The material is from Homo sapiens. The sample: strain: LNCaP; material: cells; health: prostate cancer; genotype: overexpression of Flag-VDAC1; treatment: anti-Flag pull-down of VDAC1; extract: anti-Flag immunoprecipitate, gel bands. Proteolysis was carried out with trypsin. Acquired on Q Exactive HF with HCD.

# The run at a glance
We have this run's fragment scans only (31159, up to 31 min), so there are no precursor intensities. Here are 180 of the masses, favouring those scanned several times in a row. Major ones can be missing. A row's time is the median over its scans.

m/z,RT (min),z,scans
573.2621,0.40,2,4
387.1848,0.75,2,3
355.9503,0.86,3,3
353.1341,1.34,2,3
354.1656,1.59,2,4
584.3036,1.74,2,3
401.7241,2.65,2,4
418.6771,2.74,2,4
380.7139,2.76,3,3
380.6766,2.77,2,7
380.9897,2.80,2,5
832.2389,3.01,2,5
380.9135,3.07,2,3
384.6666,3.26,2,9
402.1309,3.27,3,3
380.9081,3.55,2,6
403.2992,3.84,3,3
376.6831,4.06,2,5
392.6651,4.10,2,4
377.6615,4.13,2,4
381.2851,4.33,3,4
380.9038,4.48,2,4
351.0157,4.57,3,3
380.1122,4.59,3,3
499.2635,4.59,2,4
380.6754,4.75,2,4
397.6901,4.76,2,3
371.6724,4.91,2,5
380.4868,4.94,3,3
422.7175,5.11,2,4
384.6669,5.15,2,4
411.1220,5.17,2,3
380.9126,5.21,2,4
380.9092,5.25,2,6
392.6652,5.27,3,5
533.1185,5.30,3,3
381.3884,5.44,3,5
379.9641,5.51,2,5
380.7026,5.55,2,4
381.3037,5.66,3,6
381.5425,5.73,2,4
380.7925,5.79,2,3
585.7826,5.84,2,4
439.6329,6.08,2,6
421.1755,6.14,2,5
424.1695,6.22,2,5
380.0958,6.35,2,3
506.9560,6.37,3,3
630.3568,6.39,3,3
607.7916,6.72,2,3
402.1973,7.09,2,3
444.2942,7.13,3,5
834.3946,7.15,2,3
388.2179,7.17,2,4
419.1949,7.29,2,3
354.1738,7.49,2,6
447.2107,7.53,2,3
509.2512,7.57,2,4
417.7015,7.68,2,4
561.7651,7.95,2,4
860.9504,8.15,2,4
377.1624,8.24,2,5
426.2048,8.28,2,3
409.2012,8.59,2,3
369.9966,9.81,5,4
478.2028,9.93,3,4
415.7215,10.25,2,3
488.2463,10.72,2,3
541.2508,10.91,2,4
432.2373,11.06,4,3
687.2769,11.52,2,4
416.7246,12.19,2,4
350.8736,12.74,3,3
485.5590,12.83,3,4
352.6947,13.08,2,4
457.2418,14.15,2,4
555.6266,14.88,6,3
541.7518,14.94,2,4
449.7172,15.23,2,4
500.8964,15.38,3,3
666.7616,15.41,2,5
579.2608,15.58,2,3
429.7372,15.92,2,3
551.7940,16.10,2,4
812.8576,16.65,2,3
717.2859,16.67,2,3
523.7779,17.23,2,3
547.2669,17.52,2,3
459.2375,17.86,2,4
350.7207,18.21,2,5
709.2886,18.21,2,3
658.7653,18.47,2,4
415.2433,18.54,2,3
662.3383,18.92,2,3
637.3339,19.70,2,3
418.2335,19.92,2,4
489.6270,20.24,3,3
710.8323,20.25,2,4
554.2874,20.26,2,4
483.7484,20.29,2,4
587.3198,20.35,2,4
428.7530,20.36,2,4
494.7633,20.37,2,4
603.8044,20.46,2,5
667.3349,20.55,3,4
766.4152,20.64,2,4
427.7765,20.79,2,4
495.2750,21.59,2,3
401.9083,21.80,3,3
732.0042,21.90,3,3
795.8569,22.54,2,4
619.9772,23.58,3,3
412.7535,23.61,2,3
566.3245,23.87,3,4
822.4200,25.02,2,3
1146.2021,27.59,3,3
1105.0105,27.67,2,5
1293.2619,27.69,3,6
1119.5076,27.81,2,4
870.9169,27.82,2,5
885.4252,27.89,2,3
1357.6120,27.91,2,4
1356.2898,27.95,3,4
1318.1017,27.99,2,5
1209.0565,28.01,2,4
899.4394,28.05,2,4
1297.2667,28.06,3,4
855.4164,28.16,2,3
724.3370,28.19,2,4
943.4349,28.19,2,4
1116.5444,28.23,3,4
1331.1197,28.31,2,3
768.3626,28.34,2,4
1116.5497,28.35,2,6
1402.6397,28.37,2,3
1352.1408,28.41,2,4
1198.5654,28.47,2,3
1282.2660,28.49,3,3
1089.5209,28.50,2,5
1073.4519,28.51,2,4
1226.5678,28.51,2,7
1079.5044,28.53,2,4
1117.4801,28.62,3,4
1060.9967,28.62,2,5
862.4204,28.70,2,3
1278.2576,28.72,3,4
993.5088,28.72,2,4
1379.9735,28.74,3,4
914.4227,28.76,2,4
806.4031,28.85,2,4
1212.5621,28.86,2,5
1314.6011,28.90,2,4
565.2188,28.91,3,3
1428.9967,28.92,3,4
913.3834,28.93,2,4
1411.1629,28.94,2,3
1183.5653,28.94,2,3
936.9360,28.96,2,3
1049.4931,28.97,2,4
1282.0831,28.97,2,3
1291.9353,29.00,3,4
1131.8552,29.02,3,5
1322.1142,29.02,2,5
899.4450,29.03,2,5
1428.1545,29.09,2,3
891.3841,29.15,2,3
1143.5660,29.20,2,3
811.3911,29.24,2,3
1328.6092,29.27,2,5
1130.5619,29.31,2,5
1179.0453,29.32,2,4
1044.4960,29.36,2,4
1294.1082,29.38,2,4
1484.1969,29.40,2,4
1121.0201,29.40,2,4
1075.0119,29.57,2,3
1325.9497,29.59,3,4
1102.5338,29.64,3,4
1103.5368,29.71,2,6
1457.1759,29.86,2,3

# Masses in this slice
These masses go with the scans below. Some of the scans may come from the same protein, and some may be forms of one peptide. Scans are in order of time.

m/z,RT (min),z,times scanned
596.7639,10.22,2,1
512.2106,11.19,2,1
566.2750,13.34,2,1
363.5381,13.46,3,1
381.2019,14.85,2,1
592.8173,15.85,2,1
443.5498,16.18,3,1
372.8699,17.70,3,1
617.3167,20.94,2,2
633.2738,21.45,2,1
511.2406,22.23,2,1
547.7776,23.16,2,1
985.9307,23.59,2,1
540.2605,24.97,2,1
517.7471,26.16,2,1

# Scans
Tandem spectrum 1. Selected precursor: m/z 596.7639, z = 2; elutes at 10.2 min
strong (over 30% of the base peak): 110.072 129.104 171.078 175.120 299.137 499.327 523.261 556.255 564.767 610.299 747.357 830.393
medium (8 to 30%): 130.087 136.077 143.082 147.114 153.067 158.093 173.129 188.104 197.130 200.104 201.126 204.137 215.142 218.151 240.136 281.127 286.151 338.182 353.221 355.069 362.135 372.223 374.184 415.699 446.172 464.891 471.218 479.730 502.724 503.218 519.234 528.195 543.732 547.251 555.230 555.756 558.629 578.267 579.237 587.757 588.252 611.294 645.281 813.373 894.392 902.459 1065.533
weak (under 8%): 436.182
Suggested sequence: (fo)-AAQM(ox)HSGYQR
How sure: highly likely
Alternatives: none close
Source protein: RNA-binding protein 14 (RBM14, Q96PK6)
Fragment ions: 175.120 y_1; 523.261 y_4; 610.299 y_5; 747.357 y_6; 374.184 y_6(2+); 894.392 y_7; 547.251 y_9(2+); 171.078 b_2; 299.137 b_3; 446.172 b_4; 158.093 y_1-NH3; 286.151 y_2-NH3; 830.393 y_7-CH4SO; 502.724 y_8-H2O(2+); 503.218 y_8-NH3(2+); 153.067 b_2-H2O; 281.127 b_3-H2O; 519.234 b_5-CH4SO; 143.082 a_2; 564.767 p-CH4SO(2+); 587.757 p-H2O(2+); 588.252 p-NH3(2+); 200.104 internal AQ; 436.182 internal SGYQ; 110.072 H immonium; 136.077 Y immonium

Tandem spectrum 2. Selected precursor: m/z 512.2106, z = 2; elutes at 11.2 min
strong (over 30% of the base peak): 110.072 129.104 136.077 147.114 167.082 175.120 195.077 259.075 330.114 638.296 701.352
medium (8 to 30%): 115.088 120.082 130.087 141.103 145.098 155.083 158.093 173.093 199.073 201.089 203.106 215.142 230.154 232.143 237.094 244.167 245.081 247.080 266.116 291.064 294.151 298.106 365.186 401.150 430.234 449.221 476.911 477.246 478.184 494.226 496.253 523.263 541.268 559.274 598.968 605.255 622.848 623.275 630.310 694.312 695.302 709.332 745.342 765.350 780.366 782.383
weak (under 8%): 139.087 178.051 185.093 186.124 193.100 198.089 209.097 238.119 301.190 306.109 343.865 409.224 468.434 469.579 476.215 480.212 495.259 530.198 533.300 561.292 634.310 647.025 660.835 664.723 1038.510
Suggested sequence: (pyro)-QM(ox)AAEEAM(ox)K
How sure: almost certain
Alternatives: none close
Source protein: Double-stranded RNA-specific adenosine deaminase (ADAR, P55265)
Fragment ions: 147.114 y_1; 294.151 y_2; 365.186 y_3; 494.226 y_4; 623.275 y_5; 694.312 y_6; 765.350 y_7; 259.075 b_2; 330.114 b_3; 401.150 b_4; 530.198 b_5; 129.104 y_1-H2O; 130.087 y_1-NH3; 230.154 y_2-CH4SO; 301.190 y_3-CH4SO; 430.234 y_4-CH4SO; 476.215 y_4-H2O; 559.274 y_5-CH4SO; 605.255 y_5-H2O; 630.310 y_6-CH4SO; 701.352 y_7-CH4SO; 195.077 b_2-CH4SO; 266.116 b_3-CH4SO; 480.212 p-CH4SO(2+)

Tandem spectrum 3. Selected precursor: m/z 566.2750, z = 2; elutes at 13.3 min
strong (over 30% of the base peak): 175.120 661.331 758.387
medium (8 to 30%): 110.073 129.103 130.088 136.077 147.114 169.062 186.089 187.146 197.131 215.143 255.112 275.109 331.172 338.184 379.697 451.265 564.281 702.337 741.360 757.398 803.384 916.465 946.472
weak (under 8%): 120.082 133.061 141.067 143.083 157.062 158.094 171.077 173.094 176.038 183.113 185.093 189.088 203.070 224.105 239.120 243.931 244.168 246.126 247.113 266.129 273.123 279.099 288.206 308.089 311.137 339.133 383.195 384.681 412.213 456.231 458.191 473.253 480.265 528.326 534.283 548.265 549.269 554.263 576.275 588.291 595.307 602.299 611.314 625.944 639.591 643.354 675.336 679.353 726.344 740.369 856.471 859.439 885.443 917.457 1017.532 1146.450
Suggested sequence: ANSTPPPYER
How sure: almost certain
Alternatives: none close
Source protein: RNA-binding protein 14 (RBM14, Q96PK6)
Fragment ions: 175.120 y_1; 564.281 y_4; 661.331 y_5; 331.172 y_5(2+); 758.387 y_6; 379.697 y_6(2+); 859.439 y_7; 946.472 y_8; 186.089 b_2; 273.123 b_3; 740.369 y_6-H2O; 741.360 y_6-NH3; 169.062 b_2-NH3; 255.112 b_3-H2O; 158.094 a_2; 171.077 internal ST-H2O; 189.088 internal ST; 383.195 internal STPP; 136.077 Y immonium

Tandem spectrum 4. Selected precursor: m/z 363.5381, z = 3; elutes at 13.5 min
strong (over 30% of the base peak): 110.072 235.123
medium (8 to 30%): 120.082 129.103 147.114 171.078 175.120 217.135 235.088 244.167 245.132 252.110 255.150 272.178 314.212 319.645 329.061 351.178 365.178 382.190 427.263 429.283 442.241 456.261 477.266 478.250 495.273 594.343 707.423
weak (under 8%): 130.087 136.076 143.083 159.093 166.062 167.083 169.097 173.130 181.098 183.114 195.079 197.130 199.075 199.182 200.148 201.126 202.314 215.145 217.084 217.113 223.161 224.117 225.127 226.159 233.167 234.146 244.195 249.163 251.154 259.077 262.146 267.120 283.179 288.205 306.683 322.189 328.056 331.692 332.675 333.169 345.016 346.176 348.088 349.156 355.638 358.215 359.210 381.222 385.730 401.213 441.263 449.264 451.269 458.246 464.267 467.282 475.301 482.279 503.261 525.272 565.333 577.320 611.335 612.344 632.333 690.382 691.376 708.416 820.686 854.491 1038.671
Suggested sequence: HPFIVNHPK
How sure: almost certain
Alternatives: none close
Source protein: Double-stranded RNA-specific adenosine deaminase (ADAR, P55265)
Fragment ions: 147.114 y_1; 244.167 y_2; 381.222 y_3; 707.423 y_6; 854.491 y_7; 235.123 b_2; 382.190 b_3; 495.273 b_4; 594.343 b_5; 129.103 y_1-H2O; 130.087 y_1-NH3; 478.250 y_4-NH3; 577.320 y_5-NH3; 217.113 b_2-H2O; 477.266 b_4-H2O; 690.382 b_6-H2O; 467.282 a_4; 351.178 internal VNH; 358.215 internal PFI; 464.267 internal IVNH; 110.072 H immonium; 120.082 F immonium

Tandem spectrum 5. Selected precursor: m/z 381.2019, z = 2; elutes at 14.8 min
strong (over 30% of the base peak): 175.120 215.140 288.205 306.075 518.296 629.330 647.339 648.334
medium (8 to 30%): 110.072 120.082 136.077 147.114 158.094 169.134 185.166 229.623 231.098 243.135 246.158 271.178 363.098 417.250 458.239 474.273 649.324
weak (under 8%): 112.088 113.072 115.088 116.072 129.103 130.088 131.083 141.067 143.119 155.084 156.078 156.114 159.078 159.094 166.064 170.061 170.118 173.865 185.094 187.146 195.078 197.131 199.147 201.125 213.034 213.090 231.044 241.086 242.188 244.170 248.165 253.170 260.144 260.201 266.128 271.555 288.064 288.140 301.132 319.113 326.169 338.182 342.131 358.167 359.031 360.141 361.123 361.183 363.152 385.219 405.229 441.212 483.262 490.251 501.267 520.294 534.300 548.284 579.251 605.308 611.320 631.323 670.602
Suggested sequence: GVMGLER
How sure: highly likely
Alternatives: none close
Source protein: Ciliated left-right organizer ZP-N domains-containing protein (CIROZ, Q8N9H9)
Fragment ions: 175.120 y_1; 417.250 y_3; 474.273 y_4; 605.308 y_5; 288.140 b_3; 458.239 b_5; 158.094 y_1-NH3; 129.103 a_2; 260.144 a_3; 112.088 R-NH3 immonium

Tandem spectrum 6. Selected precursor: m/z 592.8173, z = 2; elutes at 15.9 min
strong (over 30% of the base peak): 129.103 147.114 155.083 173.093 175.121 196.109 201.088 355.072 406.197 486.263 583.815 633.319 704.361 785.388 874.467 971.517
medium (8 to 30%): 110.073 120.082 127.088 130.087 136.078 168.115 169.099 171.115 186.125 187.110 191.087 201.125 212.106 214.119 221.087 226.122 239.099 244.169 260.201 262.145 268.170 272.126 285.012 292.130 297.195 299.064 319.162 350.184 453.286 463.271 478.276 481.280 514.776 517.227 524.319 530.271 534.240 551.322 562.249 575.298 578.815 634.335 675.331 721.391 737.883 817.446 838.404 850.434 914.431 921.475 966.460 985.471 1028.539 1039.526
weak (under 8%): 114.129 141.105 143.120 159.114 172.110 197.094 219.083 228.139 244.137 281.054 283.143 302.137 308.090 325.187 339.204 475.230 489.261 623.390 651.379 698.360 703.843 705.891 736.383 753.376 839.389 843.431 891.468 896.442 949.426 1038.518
Suggested sequence: (fo)-KGPGLAVQSGDK
How sure: highly likely
Alternatives: none close
Source protein: RNA-binding protein 14 (RBM14, Q96PK6)
Fragment ions: 147.114 y_1; 319.162 y_3; 406.197 y_4; 633.319 y_6; 704.361 y_7; 817.446 y_8; 874.467 y_9; 971.517 y_10; 486.263 y_10(2+); 1028.539 y_11; 514.776 y_11(2+); 214.119 b_2; 481.280 b_5; 651.379 b_7; 1038.518 b_11; 130.087 y_1-NH3; 302.137 y_3-NH3; 517.227 y_5-NH3; 196.109 b_2-H2O; 197.094 b_2-NH3; 350.184 b_4-H2O; 463.271 b_5-H2O; 129.103 a_1; 186.125 a_2; 453.286 a_5; 623.390 a_7; 583.815 p-H2O(2+); 212.106 internal GPG; 325.187 internal GPGL; 339.204 internal PGLA; 1039.526 b_11 M+1

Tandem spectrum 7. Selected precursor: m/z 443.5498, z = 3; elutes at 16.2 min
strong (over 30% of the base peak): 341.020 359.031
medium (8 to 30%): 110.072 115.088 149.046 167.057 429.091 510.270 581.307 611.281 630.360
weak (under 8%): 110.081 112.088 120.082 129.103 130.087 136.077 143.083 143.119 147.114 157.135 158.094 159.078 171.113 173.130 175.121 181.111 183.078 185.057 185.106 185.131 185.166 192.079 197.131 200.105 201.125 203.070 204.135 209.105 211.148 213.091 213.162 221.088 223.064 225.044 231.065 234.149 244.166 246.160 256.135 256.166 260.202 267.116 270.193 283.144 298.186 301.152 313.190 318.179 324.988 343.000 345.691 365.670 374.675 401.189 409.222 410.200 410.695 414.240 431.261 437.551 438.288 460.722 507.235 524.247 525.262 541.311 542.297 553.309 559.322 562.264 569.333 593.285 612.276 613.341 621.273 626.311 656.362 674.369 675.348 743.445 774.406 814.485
Suggested sequence: (fo)-RLPDAHSDYAR
How sure: more likely than not
Alternatives: none close
Source protein: RNA-binding protein 14 (RBM14, Q96PK6), if the peptide is right
Fragment ions: 175.121 y_1; 246.160 y_2; 409.222 y_3; 524.247 y_4; 611.281 y_5; 374.675 y_6(2+); 410.200 y_7(2+); 185.106 b_1; 298.186 b_2; 510.270 b_4; 581.307 b_5; 460.722 b_8(2+); 158.094 y_1-NH3; 365.670 y_6-H2O(2+); 401.189 y_7-H2O(2+); 507.235 y_9-H2O(2+); 270.193 a_2; 553.309 a_5; 437.551 p-H2O(3+); 110.072 H immonium; 112.088 R-NH3 immonium; 136.077 Y immonium

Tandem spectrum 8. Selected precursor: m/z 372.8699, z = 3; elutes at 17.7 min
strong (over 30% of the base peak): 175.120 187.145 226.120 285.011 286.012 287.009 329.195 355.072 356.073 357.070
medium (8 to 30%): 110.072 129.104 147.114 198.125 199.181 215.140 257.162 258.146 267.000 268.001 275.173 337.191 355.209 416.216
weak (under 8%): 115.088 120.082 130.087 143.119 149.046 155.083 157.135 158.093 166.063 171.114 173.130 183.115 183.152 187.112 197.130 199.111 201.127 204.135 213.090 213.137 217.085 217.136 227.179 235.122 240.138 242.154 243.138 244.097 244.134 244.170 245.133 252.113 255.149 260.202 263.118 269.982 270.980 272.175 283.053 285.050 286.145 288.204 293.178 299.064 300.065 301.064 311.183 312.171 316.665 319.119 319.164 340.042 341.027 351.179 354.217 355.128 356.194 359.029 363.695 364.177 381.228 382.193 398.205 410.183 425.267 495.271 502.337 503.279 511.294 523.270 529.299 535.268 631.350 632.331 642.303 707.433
Suggested sequence: (fo)-HPFIVNHPK
How sure: about even
Alternatives: none close
Source protein: Double-stranded RNA-specific adenosine deaminase (ADAR, P55265), if the peptide is right
Fragment ions: 147.114 y_1; 244.170 y_2; 381.228 y_3; 495.271 y_4; 707.433 y_6; 354.217 y_6(2+); 166.063 b_1; 263.118 b_2; 410.183 b_3; 523.270 b_4; 129.104 y_1-H2O; 130.087 y_1-NH3; 235.122 a_2; 382.193 a_3; 110.072 H immonium; 120.082 F immonium

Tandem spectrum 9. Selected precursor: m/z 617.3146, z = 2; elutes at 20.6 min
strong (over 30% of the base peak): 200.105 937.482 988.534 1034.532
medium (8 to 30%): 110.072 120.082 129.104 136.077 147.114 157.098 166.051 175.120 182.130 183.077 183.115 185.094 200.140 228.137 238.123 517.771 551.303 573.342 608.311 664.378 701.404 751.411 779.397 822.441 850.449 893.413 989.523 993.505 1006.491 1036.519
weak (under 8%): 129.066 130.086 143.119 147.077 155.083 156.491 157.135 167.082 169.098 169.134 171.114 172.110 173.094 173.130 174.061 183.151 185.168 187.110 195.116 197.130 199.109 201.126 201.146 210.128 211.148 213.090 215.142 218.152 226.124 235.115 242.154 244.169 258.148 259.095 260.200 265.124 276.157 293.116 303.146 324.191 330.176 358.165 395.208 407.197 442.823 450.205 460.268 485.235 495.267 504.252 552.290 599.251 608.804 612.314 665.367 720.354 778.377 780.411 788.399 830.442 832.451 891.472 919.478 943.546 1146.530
Suggested sequence: AQPSAS(fo)LGVGYR
How sure: highly likely
Alternatives: none close
Source protein: RNA-binding protein 14 (RBM14, Q96PK6)
Fragment ions: 175.120 y_1; 395.208 y_3; 551.303 y_5; 664.378 y_6; 850.449 y_8; 937.482 y_9; 1034.532 y_10; 517.771 y_10(2+); 200.105 b_2; 919.478 y_9-H2O; 183.077 b_2-NH3; 172.110 a_2; 608.311 p-H2O(2+); 608.804 p-NH3(2+); 136.077 Y immonium

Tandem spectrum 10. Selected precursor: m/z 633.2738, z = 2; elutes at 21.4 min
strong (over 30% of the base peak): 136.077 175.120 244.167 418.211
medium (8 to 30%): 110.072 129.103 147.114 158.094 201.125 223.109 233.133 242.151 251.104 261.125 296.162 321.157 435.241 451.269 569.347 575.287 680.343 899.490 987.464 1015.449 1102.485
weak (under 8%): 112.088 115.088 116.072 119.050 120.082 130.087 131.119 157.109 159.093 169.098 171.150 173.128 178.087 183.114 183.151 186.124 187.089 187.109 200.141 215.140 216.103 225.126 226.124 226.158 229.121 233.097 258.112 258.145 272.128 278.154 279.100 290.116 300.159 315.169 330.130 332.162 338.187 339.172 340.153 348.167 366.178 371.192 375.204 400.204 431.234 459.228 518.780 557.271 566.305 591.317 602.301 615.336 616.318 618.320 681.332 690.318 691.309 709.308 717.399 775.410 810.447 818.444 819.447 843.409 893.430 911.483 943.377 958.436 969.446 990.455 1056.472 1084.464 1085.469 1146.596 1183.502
Suggested sequence: YSGS(fo)YNDYLR
How sure: highly likely
Alternatives: none close
Source protein: RNA-binding protein 14 (RBM14, Q96PK6)
Fragment ions: 175.120 y_1; 451.269 y_3; 566.305 y_4; 680.343 y_5; 843.409 y_6; 958.436 y_7; 1015.449 y_8; 1102.485 y_9; 251.104 b_2; 157.109 y_1-H2O; 158.094 y_1-NH3; 332.162 y_5-NH3(2+); 1084.464 y_9-H2O; 1085.469 y_9-NH3; 233.097 b_2-H2O; 290.116 b_3-H2O; 223.109 a_2; 112.088 R-NH3 immonium; 136.077 Y immonium

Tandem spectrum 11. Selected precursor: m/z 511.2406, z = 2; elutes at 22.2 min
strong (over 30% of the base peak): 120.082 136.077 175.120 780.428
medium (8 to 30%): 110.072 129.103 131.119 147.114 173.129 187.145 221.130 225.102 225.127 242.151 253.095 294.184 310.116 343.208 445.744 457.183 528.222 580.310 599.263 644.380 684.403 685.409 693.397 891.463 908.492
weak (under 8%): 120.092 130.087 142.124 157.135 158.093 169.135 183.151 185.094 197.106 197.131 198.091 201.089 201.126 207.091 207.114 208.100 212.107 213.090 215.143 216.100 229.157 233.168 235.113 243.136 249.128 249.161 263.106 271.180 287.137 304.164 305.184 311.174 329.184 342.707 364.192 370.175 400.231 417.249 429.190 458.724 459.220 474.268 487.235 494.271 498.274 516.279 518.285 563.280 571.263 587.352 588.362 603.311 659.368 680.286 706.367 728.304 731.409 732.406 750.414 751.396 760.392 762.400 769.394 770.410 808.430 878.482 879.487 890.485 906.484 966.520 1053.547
Suggested sequence: (fo)-SHGFAAEFK
How sure: more likely than not
Alternatives: S(fo)HGFAAEFK, less likely
Source protein: Double-stranded RNA-specific adenosine deaminase (ADAR, P55265)
Fragment ions, assuming the first: 147.114 y_1; 294.184 y_2; 494.271 y_4; 769.394 y_7; 253.095 b_2; 310.116 b_3; 457.183 b_4; 528.222 b_5; 599.263 b_6; 728.304 b_7; 129.103 y_1-H2O; 130.087 y_1-NH3; 751.396 y_7-H2O; 429.190 b_8-H2O(2+); 225.102 a_2; 571.263 a_6; 110.072 H immonium; 120.082 F immonium

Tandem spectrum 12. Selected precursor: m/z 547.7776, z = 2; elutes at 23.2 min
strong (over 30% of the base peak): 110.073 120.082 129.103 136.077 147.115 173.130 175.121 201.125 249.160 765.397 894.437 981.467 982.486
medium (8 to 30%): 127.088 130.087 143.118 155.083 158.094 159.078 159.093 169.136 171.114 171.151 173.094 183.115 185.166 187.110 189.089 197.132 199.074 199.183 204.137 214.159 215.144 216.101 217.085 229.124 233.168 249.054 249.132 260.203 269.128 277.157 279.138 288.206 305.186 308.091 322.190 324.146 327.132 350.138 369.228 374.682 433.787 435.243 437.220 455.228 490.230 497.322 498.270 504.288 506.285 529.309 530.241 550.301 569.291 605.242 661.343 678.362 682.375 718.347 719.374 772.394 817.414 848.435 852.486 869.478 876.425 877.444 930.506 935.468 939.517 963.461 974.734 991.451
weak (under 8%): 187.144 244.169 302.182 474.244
Suggested sequence: LSESQLS(fo)FR
How sure: highly likely
Alternatives: none close
Source protein: RNA-binding protein 14 (RBM14, Q96PK6)
Fragment ions: 175.121 y_1; 322.190 y_2; 437.220 y_3; 550.301 y_4; 678.362 y_5; 765.397 y_6; 894.437 y_7; 981.467 y_8; 201.125 b_2; 158.094 y_1-NH3; 661.343 y_5-NH3; 374.682 y_6-NH3(2+); 876.425 y_7-H2O; 963.461 y_8-H2O; 183.115 b_2-H2O; 173.130 a_2; 120.082 F immonium

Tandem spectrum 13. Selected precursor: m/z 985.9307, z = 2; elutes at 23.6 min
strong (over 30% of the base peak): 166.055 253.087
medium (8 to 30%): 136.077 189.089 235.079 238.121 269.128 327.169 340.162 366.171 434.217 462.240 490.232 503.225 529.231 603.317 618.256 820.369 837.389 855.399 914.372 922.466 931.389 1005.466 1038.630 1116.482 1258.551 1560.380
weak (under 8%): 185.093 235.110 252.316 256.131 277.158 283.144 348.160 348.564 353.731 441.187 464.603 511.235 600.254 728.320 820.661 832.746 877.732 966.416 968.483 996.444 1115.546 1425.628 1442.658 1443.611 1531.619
Suggested sequence: GQPGNAYDGAGQPSAAYLSM(ox)
How sure: highly likely
Alternatives: none close
Source protein: RNA-binding protein 14 (RBM14, Q96PK6)
Fragment ions: 166.055 y_1; 253.087 y_2; 366.171 y_3; 529.231 y_4; 855.399 y_8; 283.144 b_3; 340.162 b_4; 931.389 b_10; 1116.482 b_12; 1442.658 b_16; 189.089 y_2-CH4SO; 235.079 y_2-H2O; 348.160 y_3-H2O; 511.235 y_4-H2O; 837.389 y_8-H2O; 966.416 y_9-NH3; 914.372 b_10-NH3; 1425.628 b_16-NH3; 185.093 internal PS; 235.110 internal AY; 238.121 internal PSA-H2O; 256.131 internal PSA; 269.128 internal PGN; 277.158 internal YL; 327.169 internal PSAA; 490.232 internal PSAAY; 503.225 internal PGNAY; 603.317 internal PSAAYL; 618.256 internal PGNAYD; 136.077 Y immonium

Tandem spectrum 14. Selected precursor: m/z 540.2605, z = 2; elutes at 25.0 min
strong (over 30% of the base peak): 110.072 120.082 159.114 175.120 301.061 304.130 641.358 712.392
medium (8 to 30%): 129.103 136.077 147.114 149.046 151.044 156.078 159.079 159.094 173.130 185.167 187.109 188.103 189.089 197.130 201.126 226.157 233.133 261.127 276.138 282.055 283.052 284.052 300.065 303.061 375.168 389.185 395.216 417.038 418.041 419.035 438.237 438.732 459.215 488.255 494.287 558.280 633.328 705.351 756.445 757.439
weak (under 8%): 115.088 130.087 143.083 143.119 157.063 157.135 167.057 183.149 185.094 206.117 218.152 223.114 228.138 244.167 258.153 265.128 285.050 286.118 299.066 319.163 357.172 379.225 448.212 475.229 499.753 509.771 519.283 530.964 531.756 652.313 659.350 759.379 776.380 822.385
Suggested sequence: (fo)-QFAFVHM(ox)R
How sure: highly likely
Alternatives: none close
Source protein: RNA-binding protein 14 (RBM14, Q96PK6)
Fragment ions: 175.120 y_1; 459.215 y_3; 558.280 y_4; 705.351 y_5; 157.063 b_1; 304.130 b_2; 375.168 b_3; 395.216 y_3-CH4SO; 494.287 y_4-CH4SO; 641.358 y_5-CH4SO; 712.392 y_6-CH4SO; 286.118 b_2-H2O; 276.138 a_2; 110.072 H immonium; 120.082 F immonium

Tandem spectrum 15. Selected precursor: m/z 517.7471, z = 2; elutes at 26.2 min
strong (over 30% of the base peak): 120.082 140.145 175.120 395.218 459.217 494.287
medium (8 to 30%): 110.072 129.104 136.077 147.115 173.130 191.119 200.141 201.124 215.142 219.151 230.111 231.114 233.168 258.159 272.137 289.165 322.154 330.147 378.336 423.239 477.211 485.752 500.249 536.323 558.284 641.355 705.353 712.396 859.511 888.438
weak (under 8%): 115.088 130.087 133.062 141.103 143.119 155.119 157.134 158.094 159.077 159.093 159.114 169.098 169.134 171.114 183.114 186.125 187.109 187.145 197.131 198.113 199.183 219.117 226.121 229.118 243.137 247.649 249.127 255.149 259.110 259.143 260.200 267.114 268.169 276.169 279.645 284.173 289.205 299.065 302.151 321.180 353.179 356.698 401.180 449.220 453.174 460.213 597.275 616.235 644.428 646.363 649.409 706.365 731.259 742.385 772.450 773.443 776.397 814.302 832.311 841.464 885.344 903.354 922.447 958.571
Compared with scan 14, this peptide measures about 45.03 Da lighter. Recurring here: scan 14's y_1, y_3, y_4 and y_5. Shifted by that mass: scan 14's b_2 to 259.110, b_3 to 330.147.
Suggested sequence: (pyro)-QFAFVHM(ox)R
How sure: almost certain
Alternatives: none close
Source protein: RNA-binding protein 14 (RBM14, Q96PK6)
Fragment ions: 175.120 y_1; 322.154 y_2; 459.217 y_3; 558.284 y_4; 279.645 y_4(2+); 705.353 y_5; 353.179 y_5(2+); 776.397 y_6; 259.110 b_2; 330.147 b_3; 477.211 b_4; 158.094 y_1-NH3; 258.159 y_2-CH4SO; 395.218 y_3-CH4SO; 494.287 y_4-CH4SO; 247.649 y_4-CH4SO(2+); 641.355 y_5-CH4SO; 321.180 y_5-CH4SO(2+); 712.396 y_6-CH4SO; 231.114 a_2; 302.151 a_3; 449.220 a_4; 485.752 p-CH4SO(2+); 110.072 H immonium; 120.082 F immonium

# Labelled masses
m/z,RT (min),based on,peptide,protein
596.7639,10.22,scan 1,(fo)-AAQM(ox)HSGYQR,RBM14
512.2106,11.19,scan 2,(pyro)-QM(ox)AAEEAM(ox)K,ADAR
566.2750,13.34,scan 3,ANSTPPPYER,RBM14
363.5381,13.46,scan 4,HPFIVNHPK,ADAR
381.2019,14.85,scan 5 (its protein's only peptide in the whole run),GVMGLER,CIROZ (rests on one peptide)
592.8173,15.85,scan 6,(fo)-KGPGLAVQSGDK,RBM14
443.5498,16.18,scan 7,(fo)-RLPDAHSDYAR (uncertain),"RBM14, if the peptide is right"
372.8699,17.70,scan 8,(fo)-HPFIVNHPK (only a guess),"ADAR, if the peptide is right"
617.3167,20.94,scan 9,AQPSAS(fo)LGVGYR,RBM14
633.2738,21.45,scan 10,YSGS(fo)YNDYLR,RBM14
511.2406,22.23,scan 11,(fo)-SHGFAAEFK (site uncertain),ADAR
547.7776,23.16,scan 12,LSESQLS(fo)FR,RBM14
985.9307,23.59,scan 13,GQPGNAYDGAGQPSAAYLSM(ox),RBM14
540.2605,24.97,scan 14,(fo)-QFAFVHM(ox)R,RBM14
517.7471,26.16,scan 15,(pyro)-QFAFVHM(ox)R,RBM14

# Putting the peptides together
- Scans 1, 3, 6, 9, 10, 12, 13, 14 and 15: 8 peptides of RNA-binding protein 14 (RBM14, Q96PK6). These scans cover residues 36-43, 153-164, 251-262, 542-561, 569-578, 617-625 and 648-667 of its 669 residues. Scan 7 may belong here too.
- Scans 2, 4 and 11: 3 peptides of Double-stranded RNA-specific adenosine deaminase (ADAR, P55265). These scans cover residues 670-678, 737-745 and 1097-1105 of its 1226 residues. Scan 8 may belong here too.